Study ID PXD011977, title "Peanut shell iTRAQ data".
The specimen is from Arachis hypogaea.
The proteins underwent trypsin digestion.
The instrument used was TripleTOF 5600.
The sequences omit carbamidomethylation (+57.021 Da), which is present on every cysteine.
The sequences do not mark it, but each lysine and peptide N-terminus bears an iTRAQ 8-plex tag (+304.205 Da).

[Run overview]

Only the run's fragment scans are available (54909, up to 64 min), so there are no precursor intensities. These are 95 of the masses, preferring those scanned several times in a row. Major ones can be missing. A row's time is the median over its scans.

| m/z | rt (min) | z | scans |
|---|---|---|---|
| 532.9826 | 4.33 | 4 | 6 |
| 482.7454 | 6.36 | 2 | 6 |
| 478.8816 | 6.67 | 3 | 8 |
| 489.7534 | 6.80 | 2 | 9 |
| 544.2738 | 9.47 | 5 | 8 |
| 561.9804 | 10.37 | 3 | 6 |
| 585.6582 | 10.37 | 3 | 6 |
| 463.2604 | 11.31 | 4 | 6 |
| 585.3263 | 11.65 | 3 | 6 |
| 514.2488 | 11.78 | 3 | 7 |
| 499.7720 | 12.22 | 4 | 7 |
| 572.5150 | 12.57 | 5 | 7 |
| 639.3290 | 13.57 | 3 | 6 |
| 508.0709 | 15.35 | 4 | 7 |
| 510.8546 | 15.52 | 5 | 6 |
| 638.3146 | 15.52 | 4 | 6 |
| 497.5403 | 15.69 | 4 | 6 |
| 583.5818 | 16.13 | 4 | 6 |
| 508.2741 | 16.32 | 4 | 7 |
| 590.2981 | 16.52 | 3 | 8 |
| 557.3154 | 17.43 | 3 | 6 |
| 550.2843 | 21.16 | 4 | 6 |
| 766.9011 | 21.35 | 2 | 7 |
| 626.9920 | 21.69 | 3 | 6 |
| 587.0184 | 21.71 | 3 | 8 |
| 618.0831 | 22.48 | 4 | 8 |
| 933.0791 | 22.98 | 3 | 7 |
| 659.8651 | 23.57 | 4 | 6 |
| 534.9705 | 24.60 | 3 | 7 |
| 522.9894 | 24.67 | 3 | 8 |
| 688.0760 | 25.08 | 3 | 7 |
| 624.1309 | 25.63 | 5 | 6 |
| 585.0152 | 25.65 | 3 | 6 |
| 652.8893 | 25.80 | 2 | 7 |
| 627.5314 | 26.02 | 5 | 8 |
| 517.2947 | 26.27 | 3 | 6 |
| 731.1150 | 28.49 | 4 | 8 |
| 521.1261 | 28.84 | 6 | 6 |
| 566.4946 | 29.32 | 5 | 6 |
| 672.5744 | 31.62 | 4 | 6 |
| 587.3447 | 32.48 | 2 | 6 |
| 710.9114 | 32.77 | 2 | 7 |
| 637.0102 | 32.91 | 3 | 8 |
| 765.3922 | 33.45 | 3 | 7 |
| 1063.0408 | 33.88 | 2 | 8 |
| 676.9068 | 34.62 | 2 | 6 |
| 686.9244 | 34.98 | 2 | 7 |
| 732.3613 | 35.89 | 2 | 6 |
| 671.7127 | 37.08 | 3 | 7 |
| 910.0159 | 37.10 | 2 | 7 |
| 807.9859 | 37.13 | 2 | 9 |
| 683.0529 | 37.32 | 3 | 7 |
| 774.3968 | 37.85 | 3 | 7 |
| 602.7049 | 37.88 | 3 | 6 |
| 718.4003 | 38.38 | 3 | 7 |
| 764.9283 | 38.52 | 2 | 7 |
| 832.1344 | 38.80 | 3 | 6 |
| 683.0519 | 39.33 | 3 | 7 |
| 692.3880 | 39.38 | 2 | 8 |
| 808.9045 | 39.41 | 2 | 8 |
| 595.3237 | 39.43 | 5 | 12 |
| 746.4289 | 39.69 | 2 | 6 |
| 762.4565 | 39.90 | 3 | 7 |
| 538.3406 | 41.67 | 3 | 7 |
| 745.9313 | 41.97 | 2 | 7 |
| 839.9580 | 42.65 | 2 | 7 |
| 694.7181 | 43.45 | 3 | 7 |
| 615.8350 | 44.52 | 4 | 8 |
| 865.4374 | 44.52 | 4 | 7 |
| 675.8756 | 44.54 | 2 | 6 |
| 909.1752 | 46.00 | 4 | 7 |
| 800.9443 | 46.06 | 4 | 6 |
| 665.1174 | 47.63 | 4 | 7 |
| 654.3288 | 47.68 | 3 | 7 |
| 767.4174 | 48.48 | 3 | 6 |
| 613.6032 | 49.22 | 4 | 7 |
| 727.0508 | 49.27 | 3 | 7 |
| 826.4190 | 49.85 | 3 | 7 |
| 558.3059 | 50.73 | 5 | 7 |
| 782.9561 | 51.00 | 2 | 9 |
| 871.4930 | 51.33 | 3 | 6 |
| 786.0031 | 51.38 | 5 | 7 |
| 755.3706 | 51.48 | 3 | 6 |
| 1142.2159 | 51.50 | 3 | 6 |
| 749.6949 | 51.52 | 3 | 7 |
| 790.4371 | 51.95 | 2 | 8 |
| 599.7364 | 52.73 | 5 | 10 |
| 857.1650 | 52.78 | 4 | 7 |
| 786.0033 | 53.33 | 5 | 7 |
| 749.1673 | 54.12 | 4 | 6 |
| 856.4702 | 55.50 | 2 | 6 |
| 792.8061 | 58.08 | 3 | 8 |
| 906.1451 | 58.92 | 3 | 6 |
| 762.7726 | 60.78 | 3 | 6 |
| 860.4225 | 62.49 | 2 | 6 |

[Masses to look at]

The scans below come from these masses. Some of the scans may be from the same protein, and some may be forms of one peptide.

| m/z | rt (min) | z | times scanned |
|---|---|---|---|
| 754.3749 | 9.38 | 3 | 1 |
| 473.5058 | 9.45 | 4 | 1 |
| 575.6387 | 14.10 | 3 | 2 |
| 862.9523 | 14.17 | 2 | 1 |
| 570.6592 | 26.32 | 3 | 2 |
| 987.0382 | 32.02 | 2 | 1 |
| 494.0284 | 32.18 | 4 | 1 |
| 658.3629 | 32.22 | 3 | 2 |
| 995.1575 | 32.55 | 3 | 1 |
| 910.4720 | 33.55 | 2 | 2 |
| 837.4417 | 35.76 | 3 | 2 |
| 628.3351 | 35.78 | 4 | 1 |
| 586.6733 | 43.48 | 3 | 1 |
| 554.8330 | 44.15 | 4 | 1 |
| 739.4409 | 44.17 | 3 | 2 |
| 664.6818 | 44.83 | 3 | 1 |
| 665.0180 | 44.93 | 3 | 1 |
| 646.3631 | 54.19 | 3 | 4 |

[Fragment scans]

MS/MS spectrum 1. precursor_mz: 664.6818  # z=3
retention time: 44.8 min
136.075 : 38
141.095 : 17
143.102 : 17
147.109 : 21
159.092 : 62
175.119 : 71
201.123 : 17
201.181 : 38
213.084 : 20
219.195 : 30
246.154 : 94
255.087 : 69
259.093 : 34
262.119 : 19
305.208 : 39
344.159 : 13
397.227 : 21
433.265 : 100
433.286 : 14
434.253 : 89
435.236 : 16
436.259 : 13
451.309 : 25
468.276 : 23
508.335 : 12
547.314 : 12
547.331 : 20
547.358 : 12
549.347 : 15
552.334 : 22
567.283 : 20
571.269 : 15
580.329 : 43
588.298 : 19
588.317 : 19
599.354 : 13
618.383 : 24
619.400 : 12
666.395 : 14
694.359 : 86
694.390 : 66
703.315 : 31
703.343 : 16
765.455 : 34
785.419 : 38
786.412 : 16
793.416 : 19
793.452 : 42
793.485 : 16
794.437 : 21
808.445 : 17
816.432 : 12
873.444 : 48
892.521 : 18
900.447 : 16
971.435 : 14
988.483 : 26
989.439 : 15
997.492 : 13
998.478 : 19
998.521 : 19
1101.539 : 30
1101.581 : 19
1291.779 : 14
Fragment assignments: y1 at 175.119; y2 at 246.154; y5 at 588.317; y6 at 703.343; y7 at 816.432; y8 at 873.444; b1 at 433.265; b2 at 580.329; b3 at 694.390; b4 at 793.452; b5 at 892.521; y3-NH3 at 344.159; a2 at 552.334; a3 at 666.395; a4 at 765.455
Peptide: QFNVVLNGLDNLDAR
Match confidence: 0.90

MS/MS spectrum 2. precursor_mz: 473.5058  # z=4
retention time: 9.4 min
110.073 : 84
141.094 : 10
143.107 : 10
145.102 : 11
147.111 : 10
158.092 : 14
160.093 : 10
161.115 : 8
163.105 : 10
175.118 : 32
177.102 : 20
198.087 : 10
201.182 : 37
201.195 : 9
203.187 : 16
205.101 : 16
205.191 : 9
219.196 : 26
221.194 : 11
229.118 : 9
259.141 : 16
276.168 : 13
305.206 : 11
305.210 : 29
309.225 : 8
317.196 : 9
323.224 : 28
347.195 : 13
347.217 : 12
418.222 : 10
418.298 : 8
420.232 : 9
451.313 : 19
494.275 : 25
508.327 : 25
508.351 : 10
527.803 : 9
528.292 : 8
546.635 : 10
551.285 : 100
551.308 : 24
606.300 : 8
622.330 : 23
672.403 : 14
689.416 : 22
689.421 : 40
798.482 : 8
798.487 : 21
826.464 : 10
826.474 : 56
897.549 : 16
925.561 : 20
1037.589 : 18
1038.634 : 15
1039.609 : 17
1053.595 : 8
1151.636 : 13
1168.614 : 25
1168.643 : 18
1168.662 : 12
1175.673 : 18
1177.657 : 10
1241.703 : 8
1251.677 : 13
Fragment assignments: y1 at 175.118; y2 at 276.168; y4 at 494.275; y5 at 551.285; y6 at 622.330; b1 at 418.298; b3 at 689.421; b4 at 826.474; b5 at 925.561; b6++ at 527.803; b7 at 1168.643; y1-NH3 at 158.092; y2-NH3 at 259.141; b3-NH3 at 672.403; b8-H2O at 1251.677; a4 at 798.487; int. VE at 229.118; H immonium at 110.073
Peptide: LRDHVENTAGFATR
Match confidence: 0.99

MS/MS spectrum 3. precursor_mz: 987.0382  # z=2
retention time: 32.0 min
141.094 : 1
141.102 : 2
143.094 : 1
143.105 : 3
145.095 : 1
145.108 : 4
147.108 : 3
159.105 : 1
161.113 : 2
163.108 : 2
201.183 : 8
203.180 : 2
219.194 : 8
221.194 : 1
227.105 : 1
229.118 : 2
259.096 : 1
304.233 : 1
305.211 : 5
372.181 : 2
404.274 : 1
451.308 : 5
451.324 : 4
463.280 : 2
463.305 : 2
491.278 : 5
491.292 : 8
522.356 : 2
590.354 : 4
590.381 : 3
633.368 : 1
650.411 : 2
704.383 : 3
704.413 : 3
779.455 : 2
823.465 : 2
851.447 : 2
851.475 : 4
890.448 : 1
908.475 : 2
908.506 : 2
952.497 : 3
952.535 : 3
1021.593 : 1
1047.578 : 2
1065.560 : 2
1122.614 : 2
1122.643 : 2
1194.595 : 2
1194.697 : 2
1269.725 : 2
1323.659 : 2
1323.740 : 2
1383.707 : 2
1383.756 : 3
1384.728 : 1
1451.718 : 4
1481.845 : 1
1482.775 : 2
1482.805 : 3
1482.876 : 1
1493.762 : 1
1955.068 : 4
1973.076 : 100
Fragment assignments: y1 at 451.324; y2 at 522.356; y3 at 650.411; y4 at 779.455; y5 at 908.506; y6 at 1021.593; y7 at 1122.643; y8 at 1269.725; y9 at 1383.756; y10 at 1482.805; b1 at 491.292; b2 at 590.354; b3 at 704.413; b4 at 851.475; b5 at 952.535; b6-H2O at 1047.578; a1 at 463.305
Peptide: WVNFTLEEQAK
Match confidence: 0.99

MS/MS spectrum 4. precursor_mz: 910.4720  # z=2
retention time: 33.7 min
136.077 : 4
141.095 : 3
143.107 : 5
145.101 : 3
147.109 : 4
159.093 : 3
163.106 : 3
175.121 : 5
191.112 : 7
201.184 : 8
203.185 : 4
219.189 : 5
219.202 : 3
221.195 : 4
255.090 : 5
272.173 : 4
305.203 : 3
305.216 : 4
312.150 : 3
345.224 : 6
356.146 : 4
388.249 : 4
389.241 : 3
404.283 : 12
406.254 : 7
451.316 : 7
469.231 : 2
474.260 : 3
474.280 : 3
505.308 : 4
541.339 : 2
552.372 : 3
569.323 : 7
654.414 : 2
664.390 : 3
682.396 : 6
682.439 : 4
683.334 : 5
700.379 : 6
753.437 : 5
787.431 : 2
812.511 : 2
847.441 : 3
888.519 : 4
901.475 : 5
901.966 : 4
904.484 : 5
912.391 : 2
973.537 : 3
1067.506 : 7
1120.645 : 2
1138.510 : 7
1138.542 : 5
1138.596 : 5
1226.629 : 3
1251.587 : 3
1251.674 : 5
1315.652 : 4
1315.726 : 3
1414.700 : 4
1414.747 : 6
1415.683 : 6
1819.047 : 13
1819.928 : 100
Fragment assignments: y1 at 175.121; y3 at 345.224; y4 at 474.260; y7 at 847.441; y9 at 1067.506; y10 at 1138.542; y12 at 1414.700; b1 at 406.254; b2 at 569.323; b3 at 682.396; b4 at 753.437; b6 at 973.537; y6-NH3 at 683.334; b3-H2O at 664.390; a2 at 541.339; a3 at 654.414; precursor-H2O++ at 901.475; precursor-NH3++ at 901.966; int. PEE at 356.146; Y immonium at 136.077
Peptide: TYIAYGFPEELGR
Match confidence: 0.99

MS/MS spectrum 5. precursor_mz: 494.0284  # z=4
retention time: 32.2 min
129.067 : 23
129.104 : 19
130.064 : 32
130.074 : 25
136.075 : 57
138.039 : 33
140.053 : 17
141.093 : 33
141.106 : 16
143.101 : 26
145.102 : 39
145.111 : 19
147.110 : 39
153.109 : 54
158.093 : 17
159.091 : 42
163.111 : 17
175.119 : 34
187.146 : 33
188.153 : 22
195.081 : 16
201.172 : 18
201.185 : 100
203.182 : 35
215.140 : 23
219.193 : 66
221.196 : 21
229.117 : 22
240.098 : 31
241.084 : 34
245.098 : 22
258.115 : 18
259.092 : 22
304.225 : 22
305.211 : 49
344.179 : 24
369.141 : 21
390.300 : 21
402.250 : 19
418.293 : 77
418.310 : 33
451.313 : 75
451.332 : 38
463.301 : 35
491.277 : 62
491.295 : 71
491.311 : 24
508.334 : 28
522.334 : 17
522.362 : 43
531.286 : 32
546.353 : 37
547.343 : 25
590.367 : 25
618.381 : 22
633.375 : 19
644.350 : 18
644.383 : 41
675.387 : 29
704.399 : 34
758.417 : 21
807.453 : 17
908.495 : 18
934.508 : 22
The same neutral mass as scan 3, at another charge and at about the same time. Shared peaks include that scan's b1, b2, b3, y1, y2 and y5.
Fragment assignments: y1 at 451.313; y2 at 522.362; y5 at 908.495; b1 at 491.295; b2 at 590.367; b3 at 704.399; y3-NH3 at 633.375; b5-H2O at 934.508; a1 at 463.301; W immonium at 159.091; tag ion at 305.211
Peptide: WVNFTLEEQAK
Match confidence: 0.90

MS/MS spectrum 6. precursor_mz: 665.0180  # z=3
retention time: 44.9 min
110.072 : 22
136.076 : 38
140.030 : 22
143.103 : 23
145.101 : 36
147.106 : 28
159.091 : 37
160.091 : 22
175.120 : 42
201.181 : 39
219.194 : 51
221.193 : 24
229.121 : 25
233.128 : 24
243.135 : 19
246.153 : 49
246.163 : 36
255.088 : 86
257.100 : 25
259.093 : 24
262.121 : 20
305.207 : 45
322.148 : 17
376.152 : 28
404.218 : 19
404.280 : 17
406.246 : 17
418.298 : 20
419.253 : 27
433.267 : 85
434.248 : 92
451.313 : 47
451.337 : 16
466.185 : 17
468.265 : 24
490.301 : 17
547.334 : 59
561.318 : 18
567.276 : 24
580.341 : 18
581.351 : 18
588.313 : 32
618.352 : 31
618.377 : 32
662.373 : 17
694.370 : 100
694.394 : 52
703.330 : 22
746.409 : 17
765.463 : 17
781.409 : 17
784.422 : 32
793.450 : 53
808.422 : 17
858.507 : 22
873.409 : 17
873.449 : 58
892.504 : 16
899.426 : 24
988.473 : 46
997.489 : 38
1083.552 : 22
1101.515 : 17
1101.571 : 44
Against scan 1, this peptide measures about 1.01 Da heavier. Shared peaks include that scan's b3, b4, b5, y1, y2, y5, y6 and y8.
Fragment assignments: y1 at 175.120; y2 at 246.153; y5 at 588.313; y6 at 703.330; y8 at 873.449; y9 at 988.473; y10 at 1101.571; b1 at 433.267; b2 at 580.341; b3 at 694.394; b4 at 793.450; b5 at 892.504; y4-NH3++ at 229.121; y10-H2O at 1083.552; a4 at 765.463
Peptide: QFNVVLN(deam)GLDNLDAR
Match confidence: 0.99

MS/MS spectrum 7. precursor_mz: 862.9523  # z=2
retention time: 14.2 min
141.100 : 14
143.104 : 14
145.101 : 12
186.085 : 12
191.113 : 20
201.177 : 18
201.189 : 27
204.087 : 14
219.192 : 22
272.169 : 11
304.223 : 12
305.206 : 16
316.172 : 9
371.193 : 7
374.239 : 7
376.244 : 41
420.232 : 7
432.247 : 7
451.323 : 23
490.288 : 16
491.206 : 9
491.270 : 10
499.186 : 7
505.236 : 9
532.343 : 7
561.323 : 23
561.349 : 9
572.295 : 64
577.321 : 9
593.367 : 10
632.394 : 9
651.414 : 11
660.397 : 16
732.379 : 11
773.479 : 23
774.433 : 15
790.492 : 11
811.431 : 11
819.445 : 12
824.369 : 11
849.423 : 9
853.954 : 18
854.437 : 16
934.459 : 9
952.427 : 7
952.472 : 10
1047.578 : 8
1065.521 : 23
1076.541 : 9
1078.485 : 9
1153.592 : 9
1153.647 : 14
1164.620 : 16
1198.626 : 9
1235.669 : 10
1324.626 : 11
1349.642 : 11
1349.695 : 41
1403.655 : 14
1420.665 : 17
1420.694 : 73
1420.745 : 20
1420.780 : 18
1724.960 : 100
Fragment assignments: y2 at 272.169; y4 at 572.295; y6 at 824.369; y7 at 952.427; y8 at 1065.521; y11 at 1349.695; b1 at 376.244; b2 at 490.288; b3 at 561.323; b4 at 660.397; b5 at 773.479; b8 at 1153.647; b8++ at 577.321; precursor-H2O++ at 853.954; precursor-NH3++ at 854.437
Peptide: ANAVIQHDWNPR
Match confidence: 0.99

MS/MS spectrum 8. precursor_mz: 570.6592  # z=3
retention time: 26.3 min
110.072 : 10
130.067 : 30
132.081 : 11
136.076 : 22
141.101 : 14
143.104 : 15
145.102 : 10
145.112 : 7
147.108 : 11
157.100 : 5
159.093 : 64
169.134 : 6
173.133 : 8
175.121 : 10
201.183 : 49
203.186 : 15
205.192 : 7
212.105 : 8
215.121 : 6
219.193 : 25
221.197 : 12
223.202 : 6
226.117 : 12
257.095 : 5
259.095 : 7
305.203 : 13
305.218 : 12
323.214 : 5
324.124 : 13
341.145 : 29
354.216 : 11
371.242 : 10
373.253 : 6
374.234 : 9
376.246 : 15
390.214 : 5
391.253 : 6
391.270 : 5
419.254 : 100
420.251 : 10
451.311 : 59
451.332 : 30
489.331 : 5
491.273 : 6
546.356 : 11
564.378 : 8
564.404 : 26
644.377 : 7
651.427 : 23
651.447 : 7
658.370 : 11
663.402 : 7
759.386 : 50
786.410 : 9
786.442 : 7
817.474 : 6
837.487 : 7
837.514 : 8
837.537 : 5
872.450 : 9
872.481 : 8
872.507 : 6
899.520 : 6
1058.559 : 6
Fragment assignments: y1 at 451.311; y2 at 564.404; y3 at 651.427; y4 at 837.514; b1 at 419.254; b3 at 644.377; b4 at 759.386; b5 at 872.481; b6 at 1058.559; a1 at 391.253; int. PQD at 341.145; W immonium at 159.093
Peptide: NPQDIWSLK selected as M+1
Match confidence: 0.99

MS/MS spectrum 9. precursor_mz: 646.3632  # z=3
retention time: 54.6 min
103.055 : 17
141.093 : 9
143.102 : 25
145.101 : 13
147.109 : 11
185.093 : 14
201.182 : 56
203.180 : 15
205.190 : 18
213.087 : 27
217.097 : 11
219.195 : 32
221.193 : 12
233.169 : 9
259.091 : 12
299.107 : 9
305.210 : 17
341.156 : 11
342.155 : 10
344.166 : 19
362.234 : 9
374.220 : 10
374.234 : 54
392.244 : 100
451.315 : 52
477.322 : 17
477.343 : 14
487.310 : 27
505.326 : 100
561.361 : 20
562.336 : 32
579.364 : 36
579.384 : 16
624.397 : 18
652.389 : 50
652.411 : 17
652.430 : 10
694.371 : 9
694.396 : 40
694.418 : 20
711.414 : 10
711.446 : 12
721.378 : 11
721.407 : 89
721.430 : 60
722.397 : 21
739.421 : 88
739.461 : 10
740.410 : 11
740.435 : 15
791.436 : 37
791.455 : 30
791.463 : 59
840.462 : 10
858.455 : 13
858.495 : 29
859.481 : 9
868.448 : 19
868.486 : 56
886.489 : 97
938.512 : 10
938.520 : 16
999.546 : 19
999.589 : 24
Fragment assignments: y1 at 451.315; y2 at 579.384; y3 at 694.396; y4 at 791.455; y5 at 938.520; b1 at 392.244; b2 at 505.326; b3 at 652.389; b4 at 739.421; b5 at 886.489; b6 at 999.589; y2-H2O at 561.361; y2-NH3 at 562.336; b2-H2O at 487.310; b4-H2O at 721.430; b5-H2O at 868.486; a2 at 477.343; a3 at 624.397; a5 at 858.495; int. PD-CO at 185.093; int. PD at 213.087; tag ion at 305.210
Peptide: SIFSFIFPDQK
Match confidence: 0.99

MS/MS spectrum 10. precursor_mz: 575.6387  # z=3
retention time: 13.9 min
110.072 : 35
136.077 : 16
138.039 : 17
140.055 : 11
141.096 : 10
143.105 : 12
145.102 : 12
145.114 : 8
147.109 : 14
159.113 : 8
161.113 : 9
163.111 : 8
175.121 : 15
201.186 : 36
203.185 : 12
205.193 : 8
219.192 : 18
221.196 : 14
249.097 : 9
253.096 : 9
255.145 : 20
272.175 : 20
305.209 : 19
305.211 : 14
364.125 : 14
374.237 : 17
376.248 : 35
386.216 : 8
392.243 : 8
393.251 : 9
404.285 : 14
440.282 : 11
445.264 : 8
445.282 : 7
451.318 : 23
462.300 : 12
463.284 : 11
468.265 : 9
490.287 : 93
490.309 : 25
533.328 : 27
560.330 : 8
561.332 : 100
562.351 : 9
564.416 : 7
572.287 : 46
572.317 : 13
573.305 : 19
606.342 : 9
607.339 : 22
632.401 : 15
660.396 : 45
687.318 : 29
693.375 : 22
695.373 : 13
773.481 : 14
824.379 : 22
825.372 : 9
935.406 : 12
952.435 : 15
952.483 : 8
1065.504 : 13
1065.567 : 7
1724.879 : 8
Same neutral mass as scan 7, at another charge and at about the same time. Shared peaks include that scan's b3, b4, b5, y2, y4, y6, y7 and y8.
Fragment assignments: y1 at 175.121; y2 at 272.175; y3 at 386.216; y4 at 572.287; y5 at 687.318; y6 at 824.379; y7 at 952.435; y8 at 1065.504; b1 at 376.248; b2 at 490.287; b3 at 561.332; b4 at 660.396; b5 at 773.481; y2-NH3 at 255.145; y7-NH3 at 935.406; a2 at 462.300; a3 at 533.328; a4 at 632.401; H immonium at 110.072; tag ion at 305.211
Peptide: ANAVIQHDWNPR
Match confidence: 0.99

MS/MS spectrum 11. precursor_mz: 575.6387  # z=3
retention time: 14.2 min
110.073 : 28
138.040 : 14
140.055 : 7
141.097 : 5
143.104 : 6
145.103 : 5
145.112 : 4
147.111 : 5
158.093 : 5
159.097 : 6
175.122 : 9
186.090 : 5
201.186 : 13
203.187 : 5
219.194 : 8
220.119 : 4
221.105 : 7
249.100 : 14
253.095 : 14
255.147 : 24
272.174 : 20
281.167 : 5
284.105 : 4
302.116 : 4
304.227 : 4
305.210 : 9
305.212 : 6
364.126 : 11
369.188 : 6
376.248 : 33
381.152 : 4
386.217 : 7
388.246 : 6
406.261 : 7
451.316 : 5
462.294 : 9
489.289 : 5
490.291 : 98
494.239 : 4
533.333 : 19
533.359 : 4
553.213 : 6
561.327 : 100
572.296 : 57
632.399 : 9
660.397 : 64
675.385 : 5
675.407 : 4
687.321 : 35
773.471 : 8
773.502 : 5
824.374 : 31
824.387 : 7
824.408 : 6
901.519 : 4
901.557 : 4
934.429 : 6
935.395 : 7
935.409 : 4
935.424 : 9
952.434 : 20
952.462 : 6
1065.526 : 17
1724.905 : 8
Same precursor as scan 10 and at about the same time. Recurring here: scan 10's y1, y2, y3, y4, y5, y6, y7 and y8.
Fragment assignments: y1 at 175.122; y2 at 272.174; y3 at 386.217; y4 at 572.296; y5 at 687.321; y6 at 824.374; y7 at 952.434; y8 at 1065.526; b1 at 376.248; b2 at 490.291; b3 at 561.327; b4 at 660.397; b5 at 773.471; b6 at 901.557; y1-NH3 at 158.093; y2-NH3 at 255.147; y3-NH3 at 369.188; y7-H2O at 934.429; y7-NH3 at 935.409; a2 at 462.294; a3 at 533.333; a4 at 632.399; precursor at 1724.905; int. HD at 253.095; int. QHD at 381.152; int. IQHD at 494.239; int. HDWN at 553.213; H immonium at 110.073; tag ion at 305.212
Peptide: ANAVIQHDWNPR
Match confidence: 0.99

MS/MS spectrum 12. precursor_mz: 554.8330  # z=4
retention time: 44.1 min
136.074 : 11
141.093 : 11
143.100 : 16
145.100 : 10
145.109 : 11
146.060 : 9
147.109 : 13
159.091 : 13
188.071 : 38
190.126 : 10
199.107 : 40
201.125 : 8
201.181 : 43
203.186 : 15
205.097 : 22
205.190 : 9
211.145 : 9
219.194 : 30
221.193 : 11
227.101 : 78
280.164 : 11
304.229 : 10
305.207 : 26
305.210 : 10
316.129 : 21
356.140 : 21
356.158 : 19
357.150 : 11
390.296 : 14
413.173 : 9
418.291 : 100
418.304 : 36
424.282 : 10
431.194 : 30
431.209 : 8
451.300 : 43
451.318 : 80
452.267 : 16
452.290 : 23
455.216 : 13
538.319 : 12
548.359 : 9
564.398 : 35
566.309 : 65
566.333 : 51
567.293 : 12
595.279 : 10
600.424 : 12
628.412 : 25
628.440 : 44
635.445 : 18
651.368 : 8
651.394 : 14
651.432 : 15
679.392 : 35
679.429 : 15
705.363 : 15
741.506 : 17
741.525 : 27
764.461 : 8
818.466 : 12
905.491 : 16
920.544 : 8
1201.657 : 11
Fragment assignments: y1 at 451.318; y2 at 564.398; y3 at 635.445; b1 at 418.291; b3 at 628.440; b4 at 741.525; a1 at 390.296; int. PEEV at 455.216
Peptide: LPLLPEEVTGVEALK
Match confidence: 0.90

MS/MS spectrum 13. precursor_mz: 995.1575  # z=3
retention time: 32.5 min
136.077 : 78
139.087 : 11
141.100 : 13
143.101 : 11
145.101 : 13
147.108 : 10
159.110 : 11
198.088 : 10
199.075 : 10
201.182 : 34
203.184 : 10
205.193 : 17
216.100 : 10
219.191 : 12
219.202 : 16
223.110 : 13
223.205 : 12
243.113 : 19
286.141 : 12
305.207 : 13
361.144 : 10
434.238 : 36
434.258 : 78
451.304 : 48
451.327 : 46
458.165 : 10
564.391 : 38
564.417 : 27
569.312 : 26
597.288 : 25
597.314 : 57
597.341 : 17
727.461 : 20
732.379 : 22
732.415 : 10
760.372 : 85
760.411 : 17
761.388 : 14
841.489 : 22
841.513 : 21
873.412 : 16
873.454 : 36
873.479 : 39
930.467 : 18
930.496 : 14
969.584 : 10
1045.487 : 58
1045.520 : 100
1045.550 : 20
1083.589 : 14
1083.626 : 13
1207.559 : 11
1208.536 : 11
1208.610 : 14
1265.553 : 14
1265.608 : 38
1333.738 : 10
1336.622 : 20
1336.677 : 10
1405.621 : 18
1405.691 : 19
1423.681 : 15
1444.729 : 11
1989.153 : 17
Fragment assignments: y1 at 451.327; y2 at 564.391; y3 at 727.461; y4 at 841.513; y5 at 969.584; y6 at 1083.626; y8 at 1333.738; b1 at 434.258; b2 at 597.314; b3 at 760.372; b4 at 873.454; b5 at 930.496; b6 at 1045.520; b8 at 1265.608; b9 at 1336.622; b10 at 1423.681; y9-NH3 at 1444.729; b10-H2O at 1405.691; a2 at 569.312; a3 at 732.379; int. QS-H2O at 198.088; int. QS at 216.100; int. LGD at 286.141; Y immonium at 136.077
Peptide: EYYLGDYGASVQSYNQNYLK
Match confidence: 0.99

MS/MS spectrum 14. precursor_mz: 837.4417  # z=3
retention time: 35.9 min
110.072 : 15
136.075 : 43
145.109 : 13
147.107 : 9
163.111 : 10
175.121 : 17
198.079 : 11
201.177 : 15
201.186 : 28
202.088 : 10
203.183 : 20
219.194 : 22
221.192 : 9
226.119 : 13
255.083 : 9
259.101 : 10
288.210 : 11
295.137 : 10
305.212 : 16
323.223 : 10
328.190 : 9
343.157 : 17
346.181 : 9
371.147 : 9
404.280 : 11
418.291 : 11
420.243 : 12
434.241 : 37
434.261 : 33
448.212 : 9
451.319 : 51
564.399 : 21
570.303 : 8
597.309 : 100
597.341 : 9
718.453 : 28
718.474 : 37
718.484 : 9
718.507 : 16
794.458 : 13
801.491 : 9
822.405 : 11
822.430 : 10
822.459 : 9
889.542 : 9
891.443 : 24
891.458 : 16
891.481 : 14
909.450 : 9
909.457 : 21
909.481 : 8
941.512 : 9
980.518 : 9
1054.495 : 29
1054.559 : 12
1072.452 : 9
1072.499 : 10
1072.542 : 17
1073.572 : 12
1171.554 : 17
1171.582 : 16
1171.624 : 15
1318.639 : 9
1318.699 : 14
Fragment assignments: y1 at 451.319; y2 at 564.399; y4 at 718.474; b1 at 434.261; b2 at 597.309; b4 at 822.430; b5 at 909.457; b6 at 1072.542; b7 at 1171.582; b8 at 1318.639; b5-H2O at 891.458; b6-H2O at 1054.495; Y immonium at 136.075; tag ion at 305.212
Peptide: EYPQSYVFVIDM(ox)PGLK
Match confidence: 0.99

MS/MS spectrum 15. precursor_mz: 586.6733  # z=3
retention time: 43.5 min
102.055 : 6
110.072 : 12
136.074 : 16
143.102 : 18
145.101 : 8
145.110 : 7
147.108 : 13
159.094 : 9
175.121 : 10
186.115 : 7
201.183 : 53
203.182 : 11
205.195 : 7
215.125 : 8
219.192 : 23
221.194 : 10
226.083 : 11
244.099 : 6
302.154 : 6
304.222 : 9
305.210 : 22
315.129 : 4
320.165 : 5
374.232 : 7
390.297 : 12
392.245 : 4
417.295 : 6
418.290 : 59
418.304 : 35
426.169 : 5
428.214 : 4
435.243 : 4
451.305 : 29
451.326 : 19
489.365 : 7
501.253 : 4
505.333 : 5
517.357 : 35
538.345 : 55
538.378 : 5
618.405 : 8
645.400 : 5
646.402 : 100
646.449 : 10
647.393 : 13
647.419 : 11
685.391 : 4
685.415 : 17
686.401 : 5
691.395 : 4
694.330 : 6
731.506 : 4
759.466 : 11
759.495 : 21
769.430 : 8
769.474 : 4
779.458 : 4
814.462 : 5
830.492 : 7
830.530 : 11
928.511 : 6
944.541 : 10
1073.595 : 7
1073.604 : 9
Fragment assignments: y1 at 451.326; y2 at 538.345; y3 at 685.415; y4 at 814.462; y5 at 928.511; b1 at 418.290; b2 at 517.357; b3 at 646.402; b4 at 759.495; b5 at 830.530; b7 at 1073.604; a1 at 390.297; a2 at 489.365; a3 at 618.405; int. ANE at 315.129; int. ELAN at 428.214; E immonium at 102.055; tag ion at 305.210
Peptide: LVELANEFSK
Match confidence: 0.99

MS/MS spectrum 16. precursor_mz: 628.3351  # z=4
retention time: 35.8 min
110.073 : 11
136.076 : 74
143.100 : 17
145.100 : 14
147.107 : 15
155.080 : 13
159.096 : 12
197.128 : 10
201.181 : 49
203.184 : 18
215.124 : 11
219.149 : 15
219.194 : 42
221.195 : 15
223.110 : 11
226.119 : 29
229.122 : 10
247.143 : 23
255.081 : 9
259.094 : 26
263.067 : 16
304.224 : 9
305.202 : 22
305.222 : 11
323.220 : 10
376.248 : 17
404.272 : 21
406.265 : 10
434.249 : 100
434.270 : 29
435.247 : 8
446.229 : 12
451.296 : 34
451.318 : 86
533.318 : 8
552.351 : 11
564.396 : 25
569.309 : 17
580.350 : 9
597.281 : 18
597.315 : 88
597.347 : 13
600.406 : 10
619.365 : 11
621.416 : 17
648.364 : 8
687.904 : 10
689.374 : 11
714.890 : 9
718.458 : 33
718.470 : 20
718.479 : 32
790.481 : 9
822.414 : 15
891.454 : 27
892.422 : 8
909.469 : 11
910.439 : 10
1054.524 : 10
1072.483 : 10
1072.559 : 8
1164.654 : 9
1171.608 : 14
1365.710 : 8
The same neutral mass as scan 14, at another charge and at about the same time. Shared peaks include scan 14's b2, b4, b5, b7, y1, y2 and y4.
Fragment assignments: y1 at 451.318; y2 at 564.396; y3 at 621.416; y4 at 718.479; b1 at 434.249; b2 at 597.315; b4 at 822.414; b5 at 909.469; b7 at 1171.608; b5-H2O at 891.454; b5-NH3 at 892.422; b6-H2O at 1054.524; a1 at 406.265; Y immonium at 136.076
Peptide: EYPQSYVFVIDM(ox)PGLK
Match confidence: 0.99

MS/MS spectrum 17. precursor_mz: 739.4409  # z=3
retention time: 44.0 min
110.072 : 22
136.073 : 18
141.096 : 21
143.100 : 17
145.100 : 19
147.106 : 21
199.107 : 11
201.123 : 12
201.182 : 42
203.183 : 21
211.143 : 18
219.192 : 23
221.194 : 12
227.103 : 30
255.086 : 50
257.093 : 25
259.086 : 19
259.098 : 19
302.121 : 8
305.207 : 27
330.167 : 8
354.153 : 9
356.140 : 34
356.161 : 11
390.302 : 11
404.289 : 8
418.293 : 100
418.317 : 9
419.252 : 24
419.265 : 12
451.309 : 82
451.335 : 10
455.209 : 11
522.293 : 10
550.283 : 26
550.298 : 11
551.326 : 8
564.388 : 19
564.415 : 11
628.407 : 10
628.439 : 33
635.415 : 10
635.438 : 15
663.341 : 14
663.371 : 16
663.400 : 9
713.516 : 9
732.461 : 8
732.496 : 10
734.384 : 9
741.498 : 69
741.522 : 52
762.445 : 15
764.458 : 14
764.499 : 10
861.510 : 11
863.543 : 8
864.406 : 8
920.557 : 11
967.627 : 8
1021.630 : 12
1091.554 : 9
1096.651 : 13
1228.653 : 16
Same neutral mass as scan 12, at another charge and at about the same time. Shared peaks include that scan's b1, b3, b4, y1 and y3.
Fragment assignments: y1 at 451.309; y3 at 635.438; y5 at 863.543; y6 at 920.557; y7 at 1021.630; b1 at 418.293; b3 at 628.439; b4 at 741.522; b6 at 967.627; b7 at 1096.651; a1 at 390.302; a4 at 713.516; int. EVT at 330.167; int. PEEV at 455.209
Peptide: LPLLPEEVTGVEALK
Match confidence: 0.99

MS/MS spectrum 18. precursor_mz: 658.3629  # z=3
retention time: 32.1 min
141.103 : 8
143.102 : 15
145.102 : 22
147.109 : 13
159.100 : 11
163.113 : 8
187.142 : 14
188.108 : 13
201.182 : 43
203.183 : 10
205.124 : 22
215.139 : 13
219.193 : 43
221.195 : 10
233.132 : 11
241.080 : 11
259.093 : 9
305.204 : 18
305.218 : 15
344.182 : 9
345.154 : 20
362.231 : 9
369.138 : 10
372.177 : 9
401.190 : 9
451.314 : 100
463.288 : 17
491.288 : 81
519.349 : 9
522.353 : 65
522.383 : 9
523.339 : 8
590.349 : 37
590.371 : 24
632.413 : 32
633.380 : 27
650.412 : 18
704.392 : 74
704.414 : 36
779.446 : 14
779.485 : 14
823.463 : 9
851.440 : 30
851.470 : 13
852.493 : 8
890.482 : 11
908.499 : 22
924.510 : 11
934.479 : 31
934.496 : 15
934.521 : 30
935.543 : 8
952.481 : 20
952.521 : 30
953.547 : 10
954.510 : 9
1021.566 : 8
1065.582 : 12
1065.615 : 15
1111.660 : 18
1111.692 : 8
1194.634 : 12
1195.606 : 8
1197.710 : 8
The same neutral mass as scan 3, at another charge and at about the same time. The peaks in common include that scan's b3, b4, b5, y1, y2, y3, y4 and y5.
Fragment assignments: y1 at 451.314; y2 at 522.353; y3 at 650.412; y4 at 779.446; y5 at 908.499; y6 at 1021.566; b1 at 491.288; b2 at 590.371; b3 at 704.414; b4 at 851.470; b5 at 952.521; b6 at 1065.615; b7 at 1194.634; y3-NH3 at 633.380; y5-H2O at 890.482; b5-H2O at 934.496; a1 at 463.288; int. TLE at 344.182; int. LEE at 372.177
Peptide: WVNFTLEEQAK
Match confidence: 0.99

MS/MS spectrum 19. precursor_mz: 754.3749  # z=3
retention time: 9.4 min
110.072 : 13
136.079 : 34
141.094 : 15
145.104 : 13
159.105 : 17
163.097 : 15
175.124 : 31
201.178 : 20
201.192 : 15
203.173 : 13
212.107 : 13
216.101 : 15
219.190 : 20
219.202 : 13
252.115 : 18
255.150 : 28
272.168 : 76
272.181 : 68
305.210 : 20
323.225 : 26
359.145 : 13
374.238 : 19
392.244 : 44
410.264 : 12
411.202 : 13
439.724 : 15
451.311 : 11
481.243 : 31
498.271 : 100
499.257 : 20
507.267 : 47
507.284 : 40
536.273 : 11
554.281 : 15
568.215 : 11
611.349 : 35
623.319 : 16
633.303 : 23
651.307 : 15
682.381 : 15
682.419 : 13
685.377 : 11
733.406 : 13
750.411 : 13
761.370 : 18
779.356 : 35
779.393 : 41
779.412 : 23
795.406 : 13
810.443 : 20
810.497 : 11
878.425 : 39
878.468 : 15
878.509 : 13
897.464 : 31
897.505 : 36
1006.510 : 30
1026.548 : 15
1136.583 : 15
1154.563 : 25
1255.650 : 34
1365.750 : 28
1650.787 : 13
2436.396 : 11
Fragment assignments: y2 at 272.168; y4 at 498.271; y5 at 611.349; y6 at 682.381; y7 at 810.443; y8 at 897.464; y10 at 1154.563; y11 at 1255.650; b1 at 392.244; b2 at 507.267; b5 at 779.393; b6 at 878.468; b7 at 1006.510; b13 at 1650.787; y2-NH3 at 255.150; y4-NH3 at 481.243; y10-H2O at 1136.583; b4-H2O at 633.303; b5-H2O at 761.370; tag ion at 305.210
Peptide: SN(deam)GSQVQTQESQAIPEPR
Match confidence: 0.99

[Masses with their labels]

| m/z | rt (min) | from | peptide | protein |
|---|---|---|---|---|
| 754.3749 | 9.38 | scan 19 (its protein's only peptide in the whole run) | SN(deam)GSQVQTQESQAIPEPR | Lysine-specific demethylase (A0A445BE94) (rests on one peptide) |
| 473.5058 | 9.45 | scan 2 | LRDHVENTAGFATR | ATP-dependent RNA helicase (A0A445C1K7) |
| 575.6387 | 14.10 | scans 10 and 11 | ANAVIQHDWNPR | Mitochondrial outer membrane protein porin (A0A445DP69) |
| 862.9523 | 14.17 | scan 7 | ANAVIQHDWNPR | Mitochondrial outer membrane protein porin (A0A445DP69) |
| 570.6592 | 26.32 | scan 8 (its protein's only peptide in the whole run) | NPQDIWSLK selected as M+1 | SUMO-activating enzyme subunit (A0A444XYY5) (rests on one peptide) |
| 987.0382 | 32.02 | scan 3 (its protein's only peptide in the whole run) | WVNFTLEEQAK | UDP-glucose 4,6-dehydratase (A0A445CHU1) (rests on one peptide) |
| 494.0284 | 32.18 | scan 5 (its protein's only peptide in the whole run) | WVNFTLEEQAK | UDP-glucose 4,6-dehydratase (A0A445CHU1) (rests on one peptide) |
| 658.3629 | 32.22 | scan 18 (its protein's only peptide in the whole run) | WVNFTLEEQAK | UDP-glucose 4,6-dehydratase (A0A445CHU1) (rests on one peptide) |
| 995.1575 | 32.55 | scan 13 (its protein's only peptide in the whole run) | EYYLGDYGASVQSYNQNYLK | Serine protease (A0A444Z9A2) (rests on one peptide) |
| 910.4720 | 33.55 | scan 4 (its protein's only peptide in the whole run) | TYIAYGFPEELGR | Lysine-specific demethylase (A0A445BE94) (rests on one peptide) |
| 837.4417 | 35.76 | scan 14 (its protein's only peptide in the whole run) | EYPQSYVFVIDM(ox)PGLK | SHSP domain-containing protein (A0A445C8Q9) (rests on one peptide) |
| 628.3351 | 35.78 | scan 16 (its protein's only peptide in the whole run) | EYPQSYVFVIDM(ox)PGLK | SHSP domain-containing protein (A0A445C8Q9) (rests on one peptide) |
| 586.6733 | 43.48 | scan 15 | LVELANEFSK | ATP-dependent RNA helicase (A0A445C1K7) |
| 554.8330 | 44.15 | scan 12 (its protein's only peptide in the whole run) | LPLLPEEVTGVEALK | ArsA/GET3 Anion-transporting ATPase-like domain-containing protein (A0A445E8S0) (rests on one peptide) |
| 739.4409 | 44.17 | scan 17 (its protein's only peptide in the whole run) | LPLLPEEVTGVEALK | ArsA/GET3 Anion-transporting ATPase-like domain-containing protein (A0A445E8S0) (rests on one peptide) |
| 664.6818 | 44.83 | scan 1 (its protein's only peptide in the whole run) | QFNVVLNGLDNLDAR | SUMO-activating enzyme subunit (A0A444XYY5) (rests on one peptide) |
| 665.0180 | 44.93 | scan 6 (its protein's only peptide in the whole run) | QFNVVLN(deam)GLDNLDAR | SUMO-activating enzyme subunit (A0A444XYY5) (rests on one peptide) |
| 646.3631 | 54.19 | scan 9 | SIFSFIFPDQK | Mitochondrial outer membrane protein porin (A0A445DP69) |

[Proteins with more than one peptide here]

- Scans 1, 6 and 8: 2 peptides of SUMO-activating enzyme subunit (Ahy_B08g089835, A0A444XYY5). These scans cover residues 136-150 and 343-351 of its 733 residues.
- Scans 2 and 15: 2 peptides of ATP-dependent RNA helicase (Ahy_A08g041084, A0A445C1K7). These scans cover residues 396-409 and 687-696 of its 725 residues.
- Scans 4 and 19: 2 peptides of Lysine-specific demethylase (Ahy_A09g041885, A0A445BE94). These scans cover residues 454-471 and 723-735 of its 1044 residues.
- Scans 7, 9, 10 and 11: 2 peptides of Mitochondrial outer membrane protein porin (Ahy_A03g010952, A0A445DP69). These scans cover residues 151-161 and 296-307 of its 335 residues.